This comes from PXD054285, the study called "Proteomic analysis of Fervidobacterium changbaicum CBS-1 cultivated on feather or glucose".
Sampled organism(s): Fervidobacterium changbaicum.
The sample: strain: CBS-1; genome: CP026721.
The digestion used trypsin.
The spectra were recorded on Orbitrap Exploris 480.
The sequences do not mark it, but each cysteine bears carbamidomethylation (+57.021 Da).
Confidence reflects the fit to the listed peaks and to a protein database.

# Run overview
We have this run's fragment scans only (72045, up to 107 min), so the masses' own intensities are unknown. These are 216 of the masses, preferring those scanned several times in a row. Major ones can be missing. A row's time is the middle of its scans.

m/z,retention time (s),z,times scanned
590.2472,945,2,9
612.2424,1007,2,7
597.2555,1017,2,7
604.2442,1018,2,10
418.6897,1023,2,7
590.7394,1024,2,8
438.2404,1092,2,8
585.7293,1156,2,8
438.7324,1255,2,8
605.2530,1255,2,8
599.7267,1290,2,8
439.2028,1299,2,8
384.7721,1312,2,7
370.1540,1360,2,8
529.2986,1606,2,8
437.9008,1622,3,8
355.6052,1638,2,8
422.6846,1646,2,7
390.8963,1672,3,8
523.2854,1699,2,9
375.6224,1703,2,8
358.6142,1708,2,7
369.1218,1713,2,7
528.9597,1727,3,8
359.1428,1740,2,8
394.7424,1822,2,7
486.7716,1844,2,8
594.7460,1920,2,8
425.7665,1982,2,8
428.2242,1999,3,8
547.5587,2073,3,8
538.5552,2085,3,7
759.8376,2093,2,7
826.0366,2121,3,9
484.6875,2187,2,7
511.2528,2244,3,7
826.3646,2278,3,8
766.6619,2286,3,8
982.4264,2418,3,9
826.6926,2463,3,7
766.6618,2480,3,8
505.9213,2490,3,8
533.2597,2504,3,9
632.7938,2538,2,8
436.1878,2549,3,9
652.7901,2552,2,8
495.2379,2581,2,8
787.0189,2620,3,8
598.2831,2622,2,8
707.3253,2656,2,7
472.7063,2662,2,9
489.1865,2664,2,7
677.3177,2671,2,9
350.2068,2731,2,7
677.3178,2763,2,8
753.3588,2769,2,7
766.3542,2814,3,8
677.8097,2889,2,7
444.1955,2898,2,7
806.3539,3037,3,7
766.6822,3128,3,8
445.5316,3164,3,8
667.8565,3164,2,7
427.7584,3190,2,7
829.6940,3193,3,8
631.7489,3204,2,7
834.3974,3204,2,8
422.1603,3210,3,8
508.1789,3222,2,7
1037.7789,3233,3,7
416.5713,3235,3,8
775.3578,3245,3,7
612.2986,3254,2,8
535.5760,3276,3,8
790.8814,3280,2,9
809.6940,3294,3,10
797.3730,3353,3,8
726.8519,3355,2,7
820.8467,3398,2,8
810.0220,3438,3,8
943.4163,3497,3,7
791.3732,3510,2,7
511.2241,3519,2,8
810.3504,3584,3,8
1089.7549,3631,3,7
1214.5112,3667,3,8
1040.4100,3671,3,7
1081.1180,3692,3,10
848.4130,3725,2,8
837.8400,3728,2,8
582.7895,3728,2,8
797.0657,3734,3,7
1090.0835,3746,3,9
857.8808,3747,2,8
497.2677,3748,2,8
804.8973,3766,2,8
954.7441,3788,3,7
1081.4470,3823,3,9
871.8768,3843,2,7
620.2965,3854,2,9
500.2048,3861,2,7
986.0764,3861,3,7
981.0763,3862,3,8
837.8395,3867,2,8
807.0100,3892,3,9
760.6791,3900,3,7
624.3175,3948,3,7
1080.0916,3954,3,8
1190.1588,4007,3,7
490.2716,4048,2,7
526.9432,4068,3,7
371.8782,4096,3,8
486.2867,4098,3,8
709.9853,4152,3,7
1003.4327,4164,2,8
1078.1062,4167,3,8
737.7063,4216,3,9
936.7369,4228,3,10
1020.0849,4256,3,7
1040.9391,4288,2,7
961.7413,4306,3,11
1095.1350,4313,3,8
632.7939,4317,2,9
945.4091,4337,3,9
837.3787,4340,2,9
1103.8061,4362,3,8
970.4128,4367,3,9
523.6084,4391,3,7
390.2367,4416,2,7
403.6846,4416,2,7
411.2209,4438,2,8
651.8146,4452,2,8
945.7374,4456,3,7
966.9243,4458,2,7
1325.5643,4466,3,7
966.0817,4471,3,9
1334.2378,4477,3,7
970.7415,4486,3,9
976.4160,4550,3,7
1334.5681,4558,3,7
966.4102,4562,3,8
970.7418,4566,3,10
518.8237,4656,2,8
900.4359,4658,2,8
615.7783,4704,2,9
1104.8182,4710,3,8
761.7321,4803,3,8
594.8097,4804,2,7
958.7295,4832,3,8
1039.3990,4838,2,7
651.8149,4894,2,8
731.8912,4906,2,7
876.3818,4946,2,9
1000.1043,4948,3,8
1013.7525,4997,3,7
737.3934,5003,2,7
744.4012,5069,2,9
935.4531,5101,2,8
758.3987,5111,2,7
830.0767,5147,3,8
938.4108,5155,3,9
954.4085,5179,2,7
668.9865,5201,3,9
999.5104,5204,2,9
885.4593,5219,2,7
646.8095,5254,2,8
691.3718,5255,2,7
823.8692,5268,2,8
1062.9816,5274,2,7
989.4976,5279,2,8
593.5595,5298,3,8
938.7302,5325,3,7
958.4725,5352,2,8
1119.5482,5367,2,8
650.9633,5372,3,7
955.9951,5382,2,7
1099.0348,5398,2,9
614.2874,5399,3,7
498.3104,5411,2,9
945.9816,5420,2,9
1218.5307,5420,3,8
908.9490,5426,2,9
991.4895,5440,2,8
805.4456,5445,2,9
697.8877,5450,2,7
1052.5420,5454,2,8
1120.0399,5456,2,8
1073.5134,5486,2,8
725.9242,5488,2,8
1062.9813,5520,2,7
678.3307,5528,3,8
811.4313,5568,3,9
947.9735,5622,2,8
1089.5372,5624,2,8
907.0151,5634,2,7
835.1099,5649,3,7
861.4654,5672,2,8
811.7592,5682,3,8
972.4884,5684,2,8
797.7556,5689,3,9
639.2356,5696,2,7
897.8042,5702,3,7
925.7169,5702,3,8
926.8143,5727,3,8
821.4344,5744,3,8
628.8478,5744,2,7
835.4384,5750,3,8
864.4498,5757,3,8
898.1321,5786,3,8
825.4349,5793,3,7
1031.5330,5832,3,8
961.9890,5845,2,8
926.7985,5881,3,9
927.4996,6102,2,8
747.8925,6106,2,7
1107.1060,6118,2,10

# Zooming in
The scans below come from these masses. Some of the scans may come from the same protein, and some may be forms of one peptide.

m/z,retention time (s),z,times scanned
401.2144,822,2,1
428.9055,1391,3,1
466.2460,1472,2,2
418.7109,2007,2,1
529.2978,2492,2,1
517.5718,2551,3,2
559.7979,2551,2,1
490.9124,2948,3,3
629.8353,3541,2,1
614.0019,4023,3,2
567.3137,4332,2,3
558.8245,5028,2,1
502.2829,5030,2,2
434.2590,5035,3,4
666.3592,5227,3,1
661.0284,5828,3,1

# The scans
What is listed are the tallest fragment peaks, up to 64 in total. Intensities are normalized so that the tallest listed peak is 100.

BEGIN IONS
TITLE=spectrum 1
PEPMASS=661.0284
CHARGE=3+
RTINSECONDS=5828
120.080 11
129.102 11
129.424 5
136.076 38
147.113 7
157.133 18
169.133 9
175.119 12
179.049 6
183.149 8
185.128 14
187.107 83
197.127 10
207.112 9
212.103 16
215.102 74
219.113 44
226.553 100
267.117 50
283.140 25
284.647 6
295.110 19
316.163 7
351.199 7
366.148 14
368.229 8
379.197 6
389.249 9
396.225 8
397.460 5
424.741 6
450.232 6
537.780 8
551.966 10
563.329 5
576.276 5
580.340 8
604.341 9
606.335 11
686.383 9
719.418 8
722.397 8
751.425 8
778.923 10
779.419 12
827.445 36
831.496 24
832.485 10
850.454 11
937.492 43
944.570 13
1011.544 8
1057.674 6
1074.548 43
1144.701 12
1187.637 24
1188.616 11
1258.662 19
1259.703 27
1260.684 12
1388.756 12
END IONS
Possible identities:
1. DVLPNALALHSMIFNVAR, almost certain
From: MFS transporter (CBS1_01790, A0ABX5QQD1)
What each peak is: imm(F) = 120.080, y1 = 175.119, a2 = 187.107, b2 = 215.102, int(PNA) = 283.140, int(LPNA) = 396.225, y9^2 = 537.780, y15^3 = 551.966, y5 = 606.335, y12^2 = 686.383, y6 = 719.418, y14^2 = 778.923, y14^2 iso1 = 779.419, y15^2 = 827.445, y7 = 850.454, y8 = 937.492, y9 = 1074.548, y10 = 1187.637, y11 = 1258.662

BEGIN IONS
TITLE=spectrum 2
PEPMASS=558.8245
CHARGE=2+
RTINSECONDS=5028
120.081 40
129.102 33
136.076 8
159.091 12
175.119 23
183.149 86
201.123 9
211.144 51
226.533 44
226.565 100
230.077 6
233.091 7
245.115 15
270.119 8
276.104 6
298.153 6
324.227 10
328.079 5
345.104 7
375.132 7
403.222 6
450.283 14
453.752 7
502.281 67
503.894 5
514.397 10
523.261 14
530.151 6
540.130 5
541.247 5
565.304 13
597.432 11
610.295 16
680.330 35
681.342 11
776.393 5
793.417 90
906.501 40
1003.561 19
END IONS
Possible identities:
1. IPILDDFKR, more likely than not
2. IPLLDDFKR, less likely
From: Protein GrpE (grpE, A0ABX5QSI3)
What each peak is for the first candidate: imm(F) = 120.081, y1 = 175.119, a2 = 183.149, b2 = 211.144, b3 = 324.227, y3 = 450.283, y7^2 = 453.752, y8^2 = 502.281, y4 = 565.304, y5 = 680.330, y6-17 = 776.393, y6 = 793.417, y7 = 906.501, y8 = 1003.561

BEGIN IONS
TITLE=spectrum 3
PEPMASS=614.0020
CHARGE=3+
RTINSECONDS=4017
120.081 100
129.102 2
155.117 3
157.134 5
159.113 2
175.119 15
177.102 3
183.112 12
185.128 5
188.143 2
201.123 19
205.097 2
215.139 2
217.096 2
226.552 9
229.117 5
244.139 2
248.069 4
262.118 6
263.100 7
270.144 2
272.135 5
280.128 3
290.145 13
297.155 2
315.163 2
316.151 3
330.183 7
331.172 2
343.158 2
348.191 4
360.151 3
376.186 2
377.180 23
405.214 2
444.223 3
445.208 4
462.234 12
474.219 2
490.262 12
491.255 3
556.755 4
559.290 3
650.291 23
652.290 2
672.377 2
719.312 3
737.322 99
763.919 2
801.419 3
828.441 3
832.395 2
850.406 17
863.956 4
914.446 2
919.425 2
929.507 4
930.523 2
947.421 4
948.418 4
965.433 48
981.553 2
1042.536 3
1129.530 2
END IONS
Possible identities:
1. IAELENQLKEIQNAAR, highly likely
From: Protein GrpE (grpE, A0ABX5QSI3)
What each peak is: a2 = 157.134, y1 = 175.119, b2 = 185.128, y5 = 559.290, y6 = 672.377, y13^2 = 763.919, y7 = 801.419, y14^2 = 828.441, y15^2 = 863.956, y8 = 929.507

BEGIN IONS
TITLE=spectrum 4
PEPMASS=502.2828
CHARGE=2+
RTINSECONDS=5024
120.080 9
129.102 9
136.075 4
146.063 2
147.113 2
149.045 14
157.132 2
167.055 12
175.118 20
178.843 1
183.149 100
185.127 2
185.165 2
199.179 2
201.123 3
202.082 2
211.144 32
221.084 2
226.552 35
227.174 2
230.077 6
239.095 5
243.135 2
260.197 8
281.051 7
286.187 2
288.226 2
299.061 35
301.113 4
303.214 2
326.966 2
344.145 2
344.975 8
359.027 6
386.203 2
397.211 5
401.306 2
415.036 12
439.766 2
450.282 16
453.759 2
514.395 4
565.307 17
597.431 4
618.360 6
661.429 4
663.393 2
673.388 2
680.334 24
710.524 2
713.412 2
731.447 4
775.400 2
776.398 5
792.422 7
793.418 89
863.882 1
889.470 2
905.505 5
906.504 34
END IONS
Possible identities:
1. PILDDFKR, more likely than not
2. PLLDDFKR, less likely
From: Protein GrpE (grpE, A0ABX5QSI3)
What each peak is for the first candidate: imm(F) = 120.080, y1 = 175.118, a2 = 183.149, int(IL-28) = 199.179, b2 = 211.144, int(IL) = 227.174, y2-17 = 286.187, y2 = 303.214, int(LDD) = 344.145, y6^2 = 397.211, y3 = 450.282, y7^2 = 453.759, y4 = 565.307, y5 = 680.334, y6-18 = 775.400, y6-17 = 776.398, y6 = 793.418, y7-17 = 889.470, y7 = 906.504

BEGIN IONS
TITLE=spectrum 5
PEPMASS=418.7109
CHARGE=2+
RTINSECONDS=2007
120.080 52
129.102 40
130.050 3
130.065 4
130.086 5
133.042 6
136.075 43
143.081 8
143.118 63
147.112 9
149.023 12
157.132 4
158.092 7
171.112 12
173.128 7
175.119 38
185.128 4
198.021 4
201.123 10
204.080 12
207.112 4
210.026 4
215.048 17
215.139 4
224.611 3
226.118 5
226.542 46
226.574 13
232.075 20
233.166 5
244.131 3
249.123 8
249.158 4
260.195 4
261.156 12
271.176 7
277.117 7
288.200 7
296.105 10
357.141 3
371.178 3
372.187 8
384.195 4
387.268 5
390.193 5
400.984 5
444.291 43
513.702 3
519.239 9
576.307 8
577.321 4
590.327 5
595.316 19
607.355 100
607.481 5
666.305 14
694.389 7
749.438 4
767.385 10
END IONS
Possible identities:
1. GLFEENK, more likely than not
From: Protein GrpE (grpE, A0ABX5QSI3), if the peptide is right
What each peak is: imm(F) = 120.080, y1-18 = 129.102, y1-17 = 130.086, a2 = 143.118, y1 = 147.112, b2 = 171.112, y2-17 = 244.131, y2 = 261.156, y3-18 = 372.187, y3 = 390.193, y4 = 519.239, y5 = 666.305

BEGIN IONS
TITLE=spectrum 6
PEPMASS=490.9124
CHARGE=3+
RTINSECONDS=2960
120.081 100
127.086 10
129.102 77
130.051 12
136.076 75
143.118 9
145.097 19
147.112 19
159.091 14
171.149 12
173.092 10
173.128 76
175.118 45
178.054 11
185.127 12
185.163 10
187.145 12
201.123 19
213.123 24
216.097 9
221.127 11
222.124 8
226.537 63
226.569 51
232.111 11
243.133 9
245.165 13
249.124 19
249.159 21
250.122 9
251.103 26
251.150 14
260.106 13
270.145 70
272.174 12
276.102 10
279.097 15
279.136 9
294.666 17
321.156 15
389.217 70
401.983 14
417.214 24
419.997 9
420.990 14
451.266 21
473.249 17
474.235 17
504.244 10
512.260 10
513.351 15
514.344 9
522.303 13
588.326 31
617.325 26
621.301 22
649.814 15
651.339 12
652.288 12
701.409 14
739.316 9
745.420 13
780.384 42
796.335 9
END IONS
Possible identities:
1. ATFENYKLDVDR, almost certain
From: Protein GrpE (grpE, A0ABX5QSI3)
What each peak is: imm(F) = 120.081, imm(Y) = 136.076, a2 = 145.097, b2 = 173.092, y1 = 175.118, y3 = 389.217, y4 = 504.244, y5 = 617.325, y10^2 = 649.814, y6 = 745.420

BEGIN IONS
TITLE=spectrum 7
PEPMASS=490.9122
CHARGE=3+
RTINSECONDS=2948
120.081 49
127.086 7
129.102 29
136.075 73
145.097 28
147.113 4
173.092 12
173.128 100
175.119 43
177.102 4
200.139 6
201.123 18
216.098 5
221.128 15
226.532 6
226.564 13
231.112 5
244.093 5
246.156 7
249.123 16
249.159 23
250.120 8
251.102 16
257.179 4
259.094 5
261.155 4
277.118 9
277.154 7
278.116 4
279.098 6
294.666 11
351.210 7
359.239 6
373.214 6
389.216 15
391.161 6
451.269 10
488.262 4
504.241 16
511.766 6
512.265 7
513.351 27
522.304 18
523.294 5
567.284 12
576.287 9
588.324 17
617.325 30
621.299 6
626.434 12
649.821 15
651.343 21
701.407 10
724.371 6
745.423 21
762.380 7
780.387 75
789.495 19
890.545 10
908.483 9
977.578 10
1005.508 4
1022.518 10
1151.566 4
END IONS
The same precursor as scan 6 and at about the same time. Recurring here: scan 6's b2, y1, y3, y4, y5, y6 and y10^2.
Possible identities:
1. ATFENYKLDVDR, almost certain
From: Protein GrpE (grpE, A0ABX5QSI3)
What each peak is: imm(F) = 120.081, imm(Y) = 136.075, a2 = 145.097, b2 = 173.092, y1 = 175.119, y6^2 = 373.214, y3 = 389.216, int(FEN) = 391.161, y4 = 504.241, y8^2 = 511.766, y8^2 iso1 = 512.265, y9-18^2 = 567.284, y9^2 = 576.287, y5 = 617.325, y10^2 = 649.821, y6 = 745.423, y7 = 908.483, y8-17 = 1005.508, y8 = 1022.518, y9 = 1151.566

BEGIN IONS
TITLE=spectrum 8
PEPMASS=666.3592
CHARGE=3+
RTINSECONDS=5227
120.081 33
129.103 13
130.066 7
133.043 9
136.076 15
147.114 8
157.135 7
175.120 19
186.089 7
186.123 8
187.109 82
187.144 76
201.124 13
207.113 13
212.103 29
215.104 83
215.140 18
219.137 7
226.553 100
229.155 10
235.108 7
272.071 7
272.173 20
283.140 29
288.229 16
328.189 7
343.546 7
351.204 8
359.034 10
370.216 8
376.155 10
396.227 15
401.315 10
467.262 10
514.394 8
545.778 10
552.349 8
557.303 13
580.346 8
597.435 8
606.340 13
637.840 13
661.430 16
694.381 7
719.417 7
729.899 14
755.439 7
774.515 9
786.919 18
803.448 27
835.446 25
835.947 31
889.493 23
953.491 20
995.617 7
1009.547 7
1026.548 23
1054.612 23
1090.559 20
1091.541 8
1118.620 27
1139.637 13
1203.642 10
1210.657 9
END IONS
Compared with scan 1, this peptide measures about 15.99 Da heavier. The peaks in common include that scan's b2, y1, y5 and y6. Shifted by that mass, divided by the ion's charge: that scan's y8 to 953.491, y9 to 1090.559, y9^2 to 545.778, y10 to 1203.642, y12^2 to 694.381.
Possible identities:
1. DVLPNALALHSM(ox)IFNVAR, almost certain
From: MFS transporter (CBS1_01790, A0ABX5QQD1)
What each peak is: imm(F) = 120.081, y1 = 175.120, a2 = 187.109, b2 = 215.104, int(PNA) = 283.140, b3 = 328.189, int(LPNA) = 396.227, int(PNALA) = 467.262, y9^2 = 545.778, b11-18^2 = 557.303, int(PNALAL) = 580.346, y5 = 606.340, y11^2 = 637.840, y12^2 = 694.381, y6 = 719.417, y13^2 = 729.899, y14^2 = 786.919, y15-64^2 = 803.448, y15^2 = 835.446, y15^2 iso1 = 835.947, y8-64 = 889.493, y8 = 953.491, y9-64 = 1026.548, y9 = 1090.559, y10-64 = 1139.637, y10 = 1203.642

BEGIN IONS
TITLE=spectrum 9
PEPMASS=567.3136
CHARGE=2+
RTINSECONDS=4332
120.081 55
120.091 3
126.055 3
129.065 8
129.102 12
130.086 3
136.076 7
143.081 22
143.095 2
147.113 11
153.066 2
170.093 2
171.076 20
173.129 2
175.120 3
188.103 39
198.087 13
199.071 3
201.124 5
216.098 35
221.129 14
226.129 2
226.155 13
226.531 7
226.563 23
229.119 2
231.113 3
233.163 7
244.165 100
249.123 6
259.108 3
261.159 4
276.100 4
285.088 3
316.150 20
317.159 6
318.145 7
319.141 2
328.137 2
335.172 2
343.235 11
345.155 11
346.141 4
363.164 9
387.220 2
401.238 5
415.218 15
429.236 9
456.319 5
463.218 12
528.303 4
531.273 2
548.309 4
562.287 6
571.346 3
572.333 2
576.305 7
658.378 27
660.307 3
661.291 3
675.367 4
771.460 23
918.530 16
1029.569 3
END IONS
Possible identities:
1. NTFISDIVPK, almost certain
From: MFS transporter (CBS1_01790, A0ABX5QQD1)
What each peak is: imm(F) = 120.081, y1-18 = 129.102, y1-17 = 130.086, y1 = 147.113, int(IS-28) = 173.129, a2 = 188.103, b2-18 = 198.087, b2-17 = 199.071, int(IS) = 201.124, b2 = 216.098, int(TF-28) = 221.129, y2-18 = 226.155, int(DI) = 229.119, int(TF-18) = 231.113, int(FI-28) = 233.163, y2 = 244.165, int(TF) = 249.123, int(FI) = 261.159, int(ISD) = 316.150, a3 = 335.172, y3 = 343.235, b3-18 = 345.155, b3-17 = 346.141, b3 = 363.164, int(SDIV) = 415.218, int(ISDI) = 429.236, y4 = 456.319, int(FISD) = 463.218, y5 = 571.346, y6 = 658.378, y7 = 771.460, y8 = 918.530

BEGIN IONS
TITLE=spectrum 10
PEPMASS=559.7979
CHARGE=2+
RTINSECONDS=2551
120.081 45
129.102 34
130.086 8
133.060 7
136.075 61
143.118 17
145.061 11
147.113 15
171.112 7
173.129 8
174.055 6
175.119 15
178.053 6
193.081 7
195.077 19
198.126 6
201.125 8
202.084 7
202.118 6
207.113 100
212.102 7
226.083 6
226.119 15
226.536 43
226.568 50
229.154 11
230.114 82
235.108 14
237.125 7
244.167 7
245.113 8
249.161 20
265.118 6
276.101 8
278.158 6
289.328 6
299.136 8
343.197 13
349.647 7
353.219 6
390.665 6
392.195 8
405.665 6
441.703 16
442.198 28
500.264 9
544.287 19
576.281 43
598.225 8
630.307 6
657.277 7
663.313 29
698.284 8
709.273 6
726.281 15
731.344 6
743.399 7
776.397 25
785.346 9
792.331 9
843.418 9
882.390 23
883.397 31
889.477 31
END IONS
Possible identities:
1. TQLLSPSNMK, almost certain
From: MFS transporter (CBS1_01790, A0ABX5QQD1)
What each peak is: y1-18 = 129.102, y1-17 = 130.086, y1 = 147.113, a2 = 202.118, b2-18 = 212.102, b2 = 230.114, int(PSN) = 299.136, b3 = 343.197, y3 = 392.195, y9-18^2 = 500.264, y5 = 576.281, y6 = 663.313, y7 = 776.397, y8 = 889.477

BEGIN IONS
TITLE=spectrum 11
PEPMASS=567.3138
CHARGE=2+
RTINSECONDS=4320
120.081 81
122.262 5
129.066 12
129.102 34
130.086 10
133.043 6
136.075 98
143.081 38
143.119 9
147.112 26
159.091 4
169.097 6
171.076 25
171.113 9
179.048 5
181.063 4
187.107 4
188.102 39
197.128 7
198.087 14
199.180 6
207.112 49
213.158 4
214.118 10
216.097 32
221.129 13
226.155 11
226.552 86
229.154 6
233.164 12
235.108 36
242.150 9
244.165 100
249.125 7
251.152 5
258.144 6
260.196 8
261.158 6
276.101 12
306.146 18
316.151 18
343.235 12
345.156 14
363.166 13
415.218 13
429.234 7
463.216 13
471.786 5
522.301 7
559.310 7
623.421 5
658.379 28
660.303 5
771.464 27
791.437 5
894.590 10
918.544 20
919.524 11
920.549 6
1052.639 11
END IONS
Same precursor as scan 9 and at about the same time. Shared peaks include that scan's b2, b3, y1, y2, y3, y6, y7 and y8.
Possible identities:
1. NTFISDIVPK, almost certain
From: MFS transporter (CBS1_01790, A0ABX5QQD1)
What each peak is: imm(F) = 120.081, y1-18 = 129.102, y1-17 = 130.086, y1 = 147.112, a2 = 188.102, b2-18 = 198.087, b2 = 216.097, y2-18 = 226.155, y2 = 244.165, int(ISD) = 316.151, y3 = 343.235, b3-18 = 345.156, b3 = 363.166, int(SDIV) = 415.218, int(ISDI) = 429.234, int(FISD) = 463.216, y6 = 658.379, b6-18 = 660.303, y7 = 771.464, y8 = 918.544

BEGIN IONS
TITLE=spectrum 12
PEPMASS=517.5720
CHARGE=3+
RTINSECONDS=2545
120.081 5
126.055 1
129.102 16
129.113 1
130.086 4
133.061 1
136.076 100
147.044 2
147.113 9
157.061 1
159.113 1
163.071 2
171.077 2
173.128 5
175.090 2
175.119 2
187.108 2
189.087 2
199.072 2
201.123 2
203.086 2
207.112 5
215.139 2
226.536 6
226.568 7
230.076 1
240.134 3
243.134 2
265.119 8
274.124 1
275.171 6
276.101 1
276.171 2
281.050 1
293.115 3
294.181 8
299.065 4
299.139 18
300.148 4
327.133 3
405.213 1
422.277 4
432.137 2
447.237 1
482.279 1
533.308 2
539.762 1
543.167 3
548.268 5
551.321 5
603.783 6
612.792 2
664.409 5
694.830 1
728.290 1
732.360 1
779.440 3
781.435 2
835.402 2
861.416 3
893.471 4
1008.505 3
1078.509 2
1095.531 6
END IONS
Possible identities:
1. YYESDNDLEKFK, almost certain
From: Protein GrpE (grpE, A0ABX5QSI3)
What each peak is: imm(F) = 120.081, y1-18 = 129.102, y1-17 = 130.086, imm(Y) = 136.076, y1 = 147.113, int(LE-28) = 215.139, int(DN) = 230.076, int(LE) = 243.134, int(YE-28) = 265.119, y2-18 = 276.171, int(YE) = 293.115, y2 = 294.181, a2 = 299.139, b2 = 327.133, int(EKF) = 405.213, y3 = 422.277, int(SDND) = 432.137, y7^2 = 447.237, y4-18 = 533.308, y9-17^2 = 539.762, y9^2 = 548.268, y4 = 551.321, y10-18^2 = 603.783, y10^2 = 612.792, y5 = 664.409, y6 = 779.440, y7 = 893.471, y8 = 1008.505, y9-17 = 1078.509, y9 = 1095.531

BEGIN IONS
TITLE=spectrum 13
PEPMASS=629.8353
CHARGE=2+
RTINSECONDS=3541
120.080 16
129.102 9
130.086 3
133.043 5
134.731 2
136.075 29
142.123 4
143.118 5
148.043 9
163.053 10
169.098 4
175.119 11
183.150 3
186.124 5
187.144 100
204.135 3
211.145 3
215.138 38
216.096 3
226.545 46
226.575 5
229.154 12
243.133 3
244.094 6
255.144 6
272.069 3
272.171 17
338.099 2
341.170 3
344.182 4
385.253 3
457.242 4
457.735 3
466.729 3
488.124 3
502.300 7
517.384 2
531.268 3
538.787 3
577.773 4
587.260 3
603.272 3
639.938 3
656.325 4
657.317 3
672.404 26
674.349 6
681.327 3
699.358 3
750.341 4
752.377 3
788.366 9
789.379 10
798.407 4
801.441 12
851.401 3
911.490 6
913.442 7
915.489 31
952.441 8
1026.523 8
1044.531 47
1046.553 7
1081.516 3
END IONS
Possible identities:
1. TLENEGLRVID, almost certain
From: Protein GrpE (grpE, A0ABX5QSI3)
What each peak is: a2 = 187.144, b2 = 215.138, int(EN-28) = 216.096, int(LE) = 243.133, int(EN) = 244.094, b3 = 344.182, b8^2 = 457.242, y4 = 502.300, b5 = 587.260, y6 = 672.404, y7 = 801.441, y8 = 915.489, y9-18 = 1026.523, y9 = 1044.531

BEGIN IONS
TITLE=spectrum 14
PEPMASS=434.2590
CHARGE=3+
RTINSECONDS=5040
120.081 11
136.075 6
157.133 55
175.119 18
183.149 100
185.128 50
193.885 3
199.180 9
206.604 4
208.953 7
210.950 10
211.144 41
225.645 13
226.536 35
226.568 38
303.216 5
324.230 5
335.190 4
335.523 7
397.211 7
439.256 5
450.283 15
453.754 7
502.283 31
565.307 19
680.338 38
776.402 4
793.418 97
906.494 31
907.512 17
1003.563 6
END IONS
Possible identities:
1. ALIPILDDFKR, almost certain
From: Protein GrpE (grpE, A0ABX5QSI3)
What each peak is: imm(F) = 120.081, a2 = 157.133, y1 = 175.119, int(IP-28) = 183.149, b2 = 185.128, int(IP) = 211.144, y3^2 = 225.645, y2 = 303.216, int(LIP) = 324.230, y8^3 = 335.190, y6^2 = 397.211, int(PILD) = 439.256, y3 = 450.283, y7^2 = 453.754, y8^2 = 502.283, y4 = 565.307, y5 = 680.338, y6-17 = 776.402, y6 = 793.418, y7 = 906.494, y8 = 1003.563

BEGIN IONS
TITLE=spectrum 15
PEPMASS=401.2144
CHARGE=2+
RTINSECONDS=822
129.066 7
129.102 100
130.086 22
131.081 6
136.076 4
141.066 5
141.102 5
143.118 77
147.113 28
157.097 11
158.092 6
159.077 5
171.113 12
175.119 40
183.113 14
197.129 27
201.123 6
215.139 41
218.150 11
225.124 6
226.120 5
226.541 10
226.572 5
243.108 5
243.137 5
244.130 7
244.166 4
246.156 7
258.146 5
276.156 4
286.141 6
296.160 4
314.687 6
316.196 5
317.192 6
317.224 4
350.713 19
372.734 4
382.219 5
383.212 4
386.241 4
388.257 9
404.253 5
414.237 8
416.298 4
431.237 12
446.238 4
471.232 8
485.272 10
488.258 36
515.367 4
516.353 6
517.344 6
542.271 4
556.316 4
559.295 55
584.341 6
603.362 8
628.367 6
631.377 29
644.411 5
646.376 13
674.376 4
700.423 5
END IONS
Possible identities:
1. EIQNAAR, highly likely
From: Protein GrpE (grpE, A0ABX5QSI3)
What each peak is: y1-17 = 158.092, y1 = 175.119, a2 = 215.139, b2-18 = 225.124, b2 = 243.137, y2 = 246.156, y3 = 317.192, y4 = 431.237, y5-17 = 542.271, y5 = 559.295
Looks chimeric with: GIDKAVAK (2+, m/z 401.25): y1 = 147.113, b2 = 171.113, y2 = 218.150, b3 = 286.141, y4 = 388.257, b4 = 414.237, b5 = 485.272, y5 = 516.353, b6 = 584.341, y6 = 631.377

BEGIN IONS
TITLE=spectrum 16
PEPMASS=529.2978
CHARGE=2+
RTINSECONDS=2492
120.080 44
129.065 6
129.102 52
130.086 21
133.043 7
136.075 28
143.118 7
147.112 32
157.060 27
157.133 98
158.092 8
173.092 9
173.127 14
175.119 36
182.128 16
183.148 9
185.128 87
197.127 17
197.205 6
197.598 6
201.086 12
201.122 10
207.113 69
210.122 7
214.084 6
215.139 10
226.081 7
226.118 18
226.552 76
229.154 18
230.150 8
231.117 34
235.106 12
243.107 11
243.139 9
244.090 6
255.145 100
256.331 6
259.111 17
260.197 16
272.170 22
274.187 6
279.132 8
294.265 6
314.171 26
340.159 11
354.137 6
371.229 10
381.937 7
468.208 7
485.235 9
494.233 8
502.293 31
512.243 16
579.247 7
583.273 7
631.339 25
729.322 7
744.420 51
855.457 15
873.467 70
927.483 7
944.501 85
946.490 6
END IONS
Possible identities:
1. IAELENQLK, almost certain
From: Protein GrpE (grpE, A0ABX5QSI3)
What each peak is: y1-18 = 129.102, y1-17 = 130.086, y1 = 147.112, a2 = 157.133, int(AE-28) = 173.092, b2 = 185.128, int(AE) = 201.086, int(NQ) = 243.107, y4-17^2 = 243.139, y2 = 260.197, b3 = 314.171, y3-17 = 371.229, int(LENQ) = 485.235, y4 = 502.293, y5 = 631.339, y6 = 744.420, y7-18 = 855.457, y7 = 873.467, y8-17 = 927.483, y8 = 944.501

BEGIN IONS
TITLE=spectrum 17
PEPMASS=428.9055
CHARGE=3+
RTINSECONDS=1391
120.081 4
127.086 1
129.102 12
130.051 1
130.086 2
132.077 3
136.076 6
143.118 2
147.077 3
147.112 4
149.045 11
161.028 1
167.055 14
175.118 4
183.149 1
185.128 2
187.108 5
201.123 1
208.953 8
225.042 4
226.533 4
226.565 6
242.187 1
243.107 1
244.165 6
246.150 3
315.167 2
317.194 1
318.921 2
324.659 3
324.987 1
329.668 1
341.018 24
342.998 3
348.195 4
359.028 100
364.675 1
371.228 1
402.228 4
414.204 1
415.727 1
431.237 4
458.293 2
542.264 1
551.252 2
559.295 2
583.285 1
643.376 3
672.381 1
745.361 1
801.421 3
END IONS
Relative to scan 15, the neutral mass is about 483.28 Da heavier. The peaks in common include that scan's y1, y3, y4 and y5.
Possible identities:
1. NQLKEIQNAAR, highly likely
From: Protein GrpE (grpE, A0ABX5QSI3)
What each peak is: y1 = 175.118, b2 = 243.107, y3 = 317.194, y4-17 = 414.204, y4 = 431.237, y5-17 = 542.264, y5 = 559.295, y6 = 672.381, y7 = 801.421

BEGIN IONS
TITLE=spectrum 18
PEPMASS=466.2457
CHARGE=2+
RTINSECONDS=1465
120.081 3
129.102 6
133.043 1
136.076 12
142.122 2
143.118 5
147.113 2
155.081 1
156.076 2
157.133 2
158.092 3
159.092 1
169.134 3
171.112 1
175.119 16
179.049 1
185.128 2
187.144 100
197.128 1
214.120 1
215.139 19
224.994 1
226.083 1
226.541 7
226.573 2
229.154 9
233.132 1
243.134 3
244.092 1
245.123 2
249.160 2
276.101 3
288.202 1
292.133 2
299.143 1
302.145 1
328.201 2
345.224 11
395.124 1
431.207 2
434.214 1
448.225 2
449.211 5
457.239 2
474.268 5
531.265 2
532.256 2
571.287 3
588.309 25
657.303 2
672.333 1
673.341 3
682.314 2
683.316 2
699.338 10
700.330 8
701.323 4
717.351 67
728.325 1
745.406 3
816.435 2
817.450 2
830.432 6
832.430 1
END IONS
Against scan 13, the neutral mass is about 327.18 Da lighter. Recurring here: scan 13's b2. Shifted by that mass: that scan's y4 to 175.119 (y1 here), y6 to 345.224 (y3 here), y7 to 474.268 (y4 here), y8 to 588.309 (y5 here), y9 to 717.351 (y6 here).
Possible identities:
1. TLENEGLR, almost certain
From: Protein GrpE (grpE, A0ABX5QSI3)
What each peak is: int(GL-28) = 143.118, y1-17 = 158.092, int(GL) = 171.112, y1 = 175.119, a2 = 187.144, b2-18 = 197.128, b2 = 215.139, int(EN-18) = 226.083, int(LE) = 243.134, int(EN) = 244.092, y2 = 288.202, y3-17 = 328.201, y3 = 345.224, precursor-18^2 = 457.239, y4 = 474.268, y5-17 = 571.287, y5 = 588.309, y6-18 = 699.338, y6-17 = 700.330, y6 = 717.351, y7 = 830.432

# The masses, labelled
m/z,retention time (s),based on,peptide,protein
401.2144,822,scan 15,EIQNAAR,grpE
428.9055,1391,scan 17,NQLKEIQNAAR,grpE
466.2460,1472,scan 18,TLENEGLR,grpE
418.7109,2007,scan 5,GLFEENK (uncertain),"grpE, if the peptide is right"
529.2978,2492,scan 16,IAELENQLK,grpE
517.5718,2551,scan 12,YYESDNDLEKFK,grpE
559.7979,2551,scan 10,TQLLSPSNMK,MFS transporter (A0ABX5QQD1)
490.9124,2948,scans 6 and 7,ATFENYKLDVDR,grpE
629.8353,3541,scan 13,TLENEGLRVID,grpE
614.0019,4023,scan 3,IAELENQLKEIQNAAR,grpE
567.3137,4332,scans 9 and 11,NTFISDIVPK,MFS transporter (A0ABX5QQD1)
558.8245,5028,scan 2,IPILDDFKR (I or L uncertain),grpE
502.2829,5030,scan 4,PILDDFKR (I or L uncertain),grpE
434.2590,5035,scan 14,ALIPILDDFKR,grpE
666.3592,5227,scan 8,DVLPNALALHSM(ox)IFNVAR,MFS transporter (A0ABX5QQD1)
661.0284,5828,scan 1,DVLPNALALHSMIFNVAR,MFS transporter (A0ABX5QQD1)

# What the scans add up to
- Scans 1, 8, 9, 10 and 11: 3 peptides of MFS transporter (CBS1_01790, A0ABX5QQD1). These scans cover residues 132-159 and 339-348 of its 412 residues.
- Scans 2, 3, 4, 6, 7, 12, 13, 14, 15, 16, 17 and 18: 11 peptides of Protein GrpE (grpE, A0ABX5QSI3). These scans cover residues 46-61, 65-76, 92-102, 106-117 and 130-140 of its 211 residues. Scan 5 may belong here too.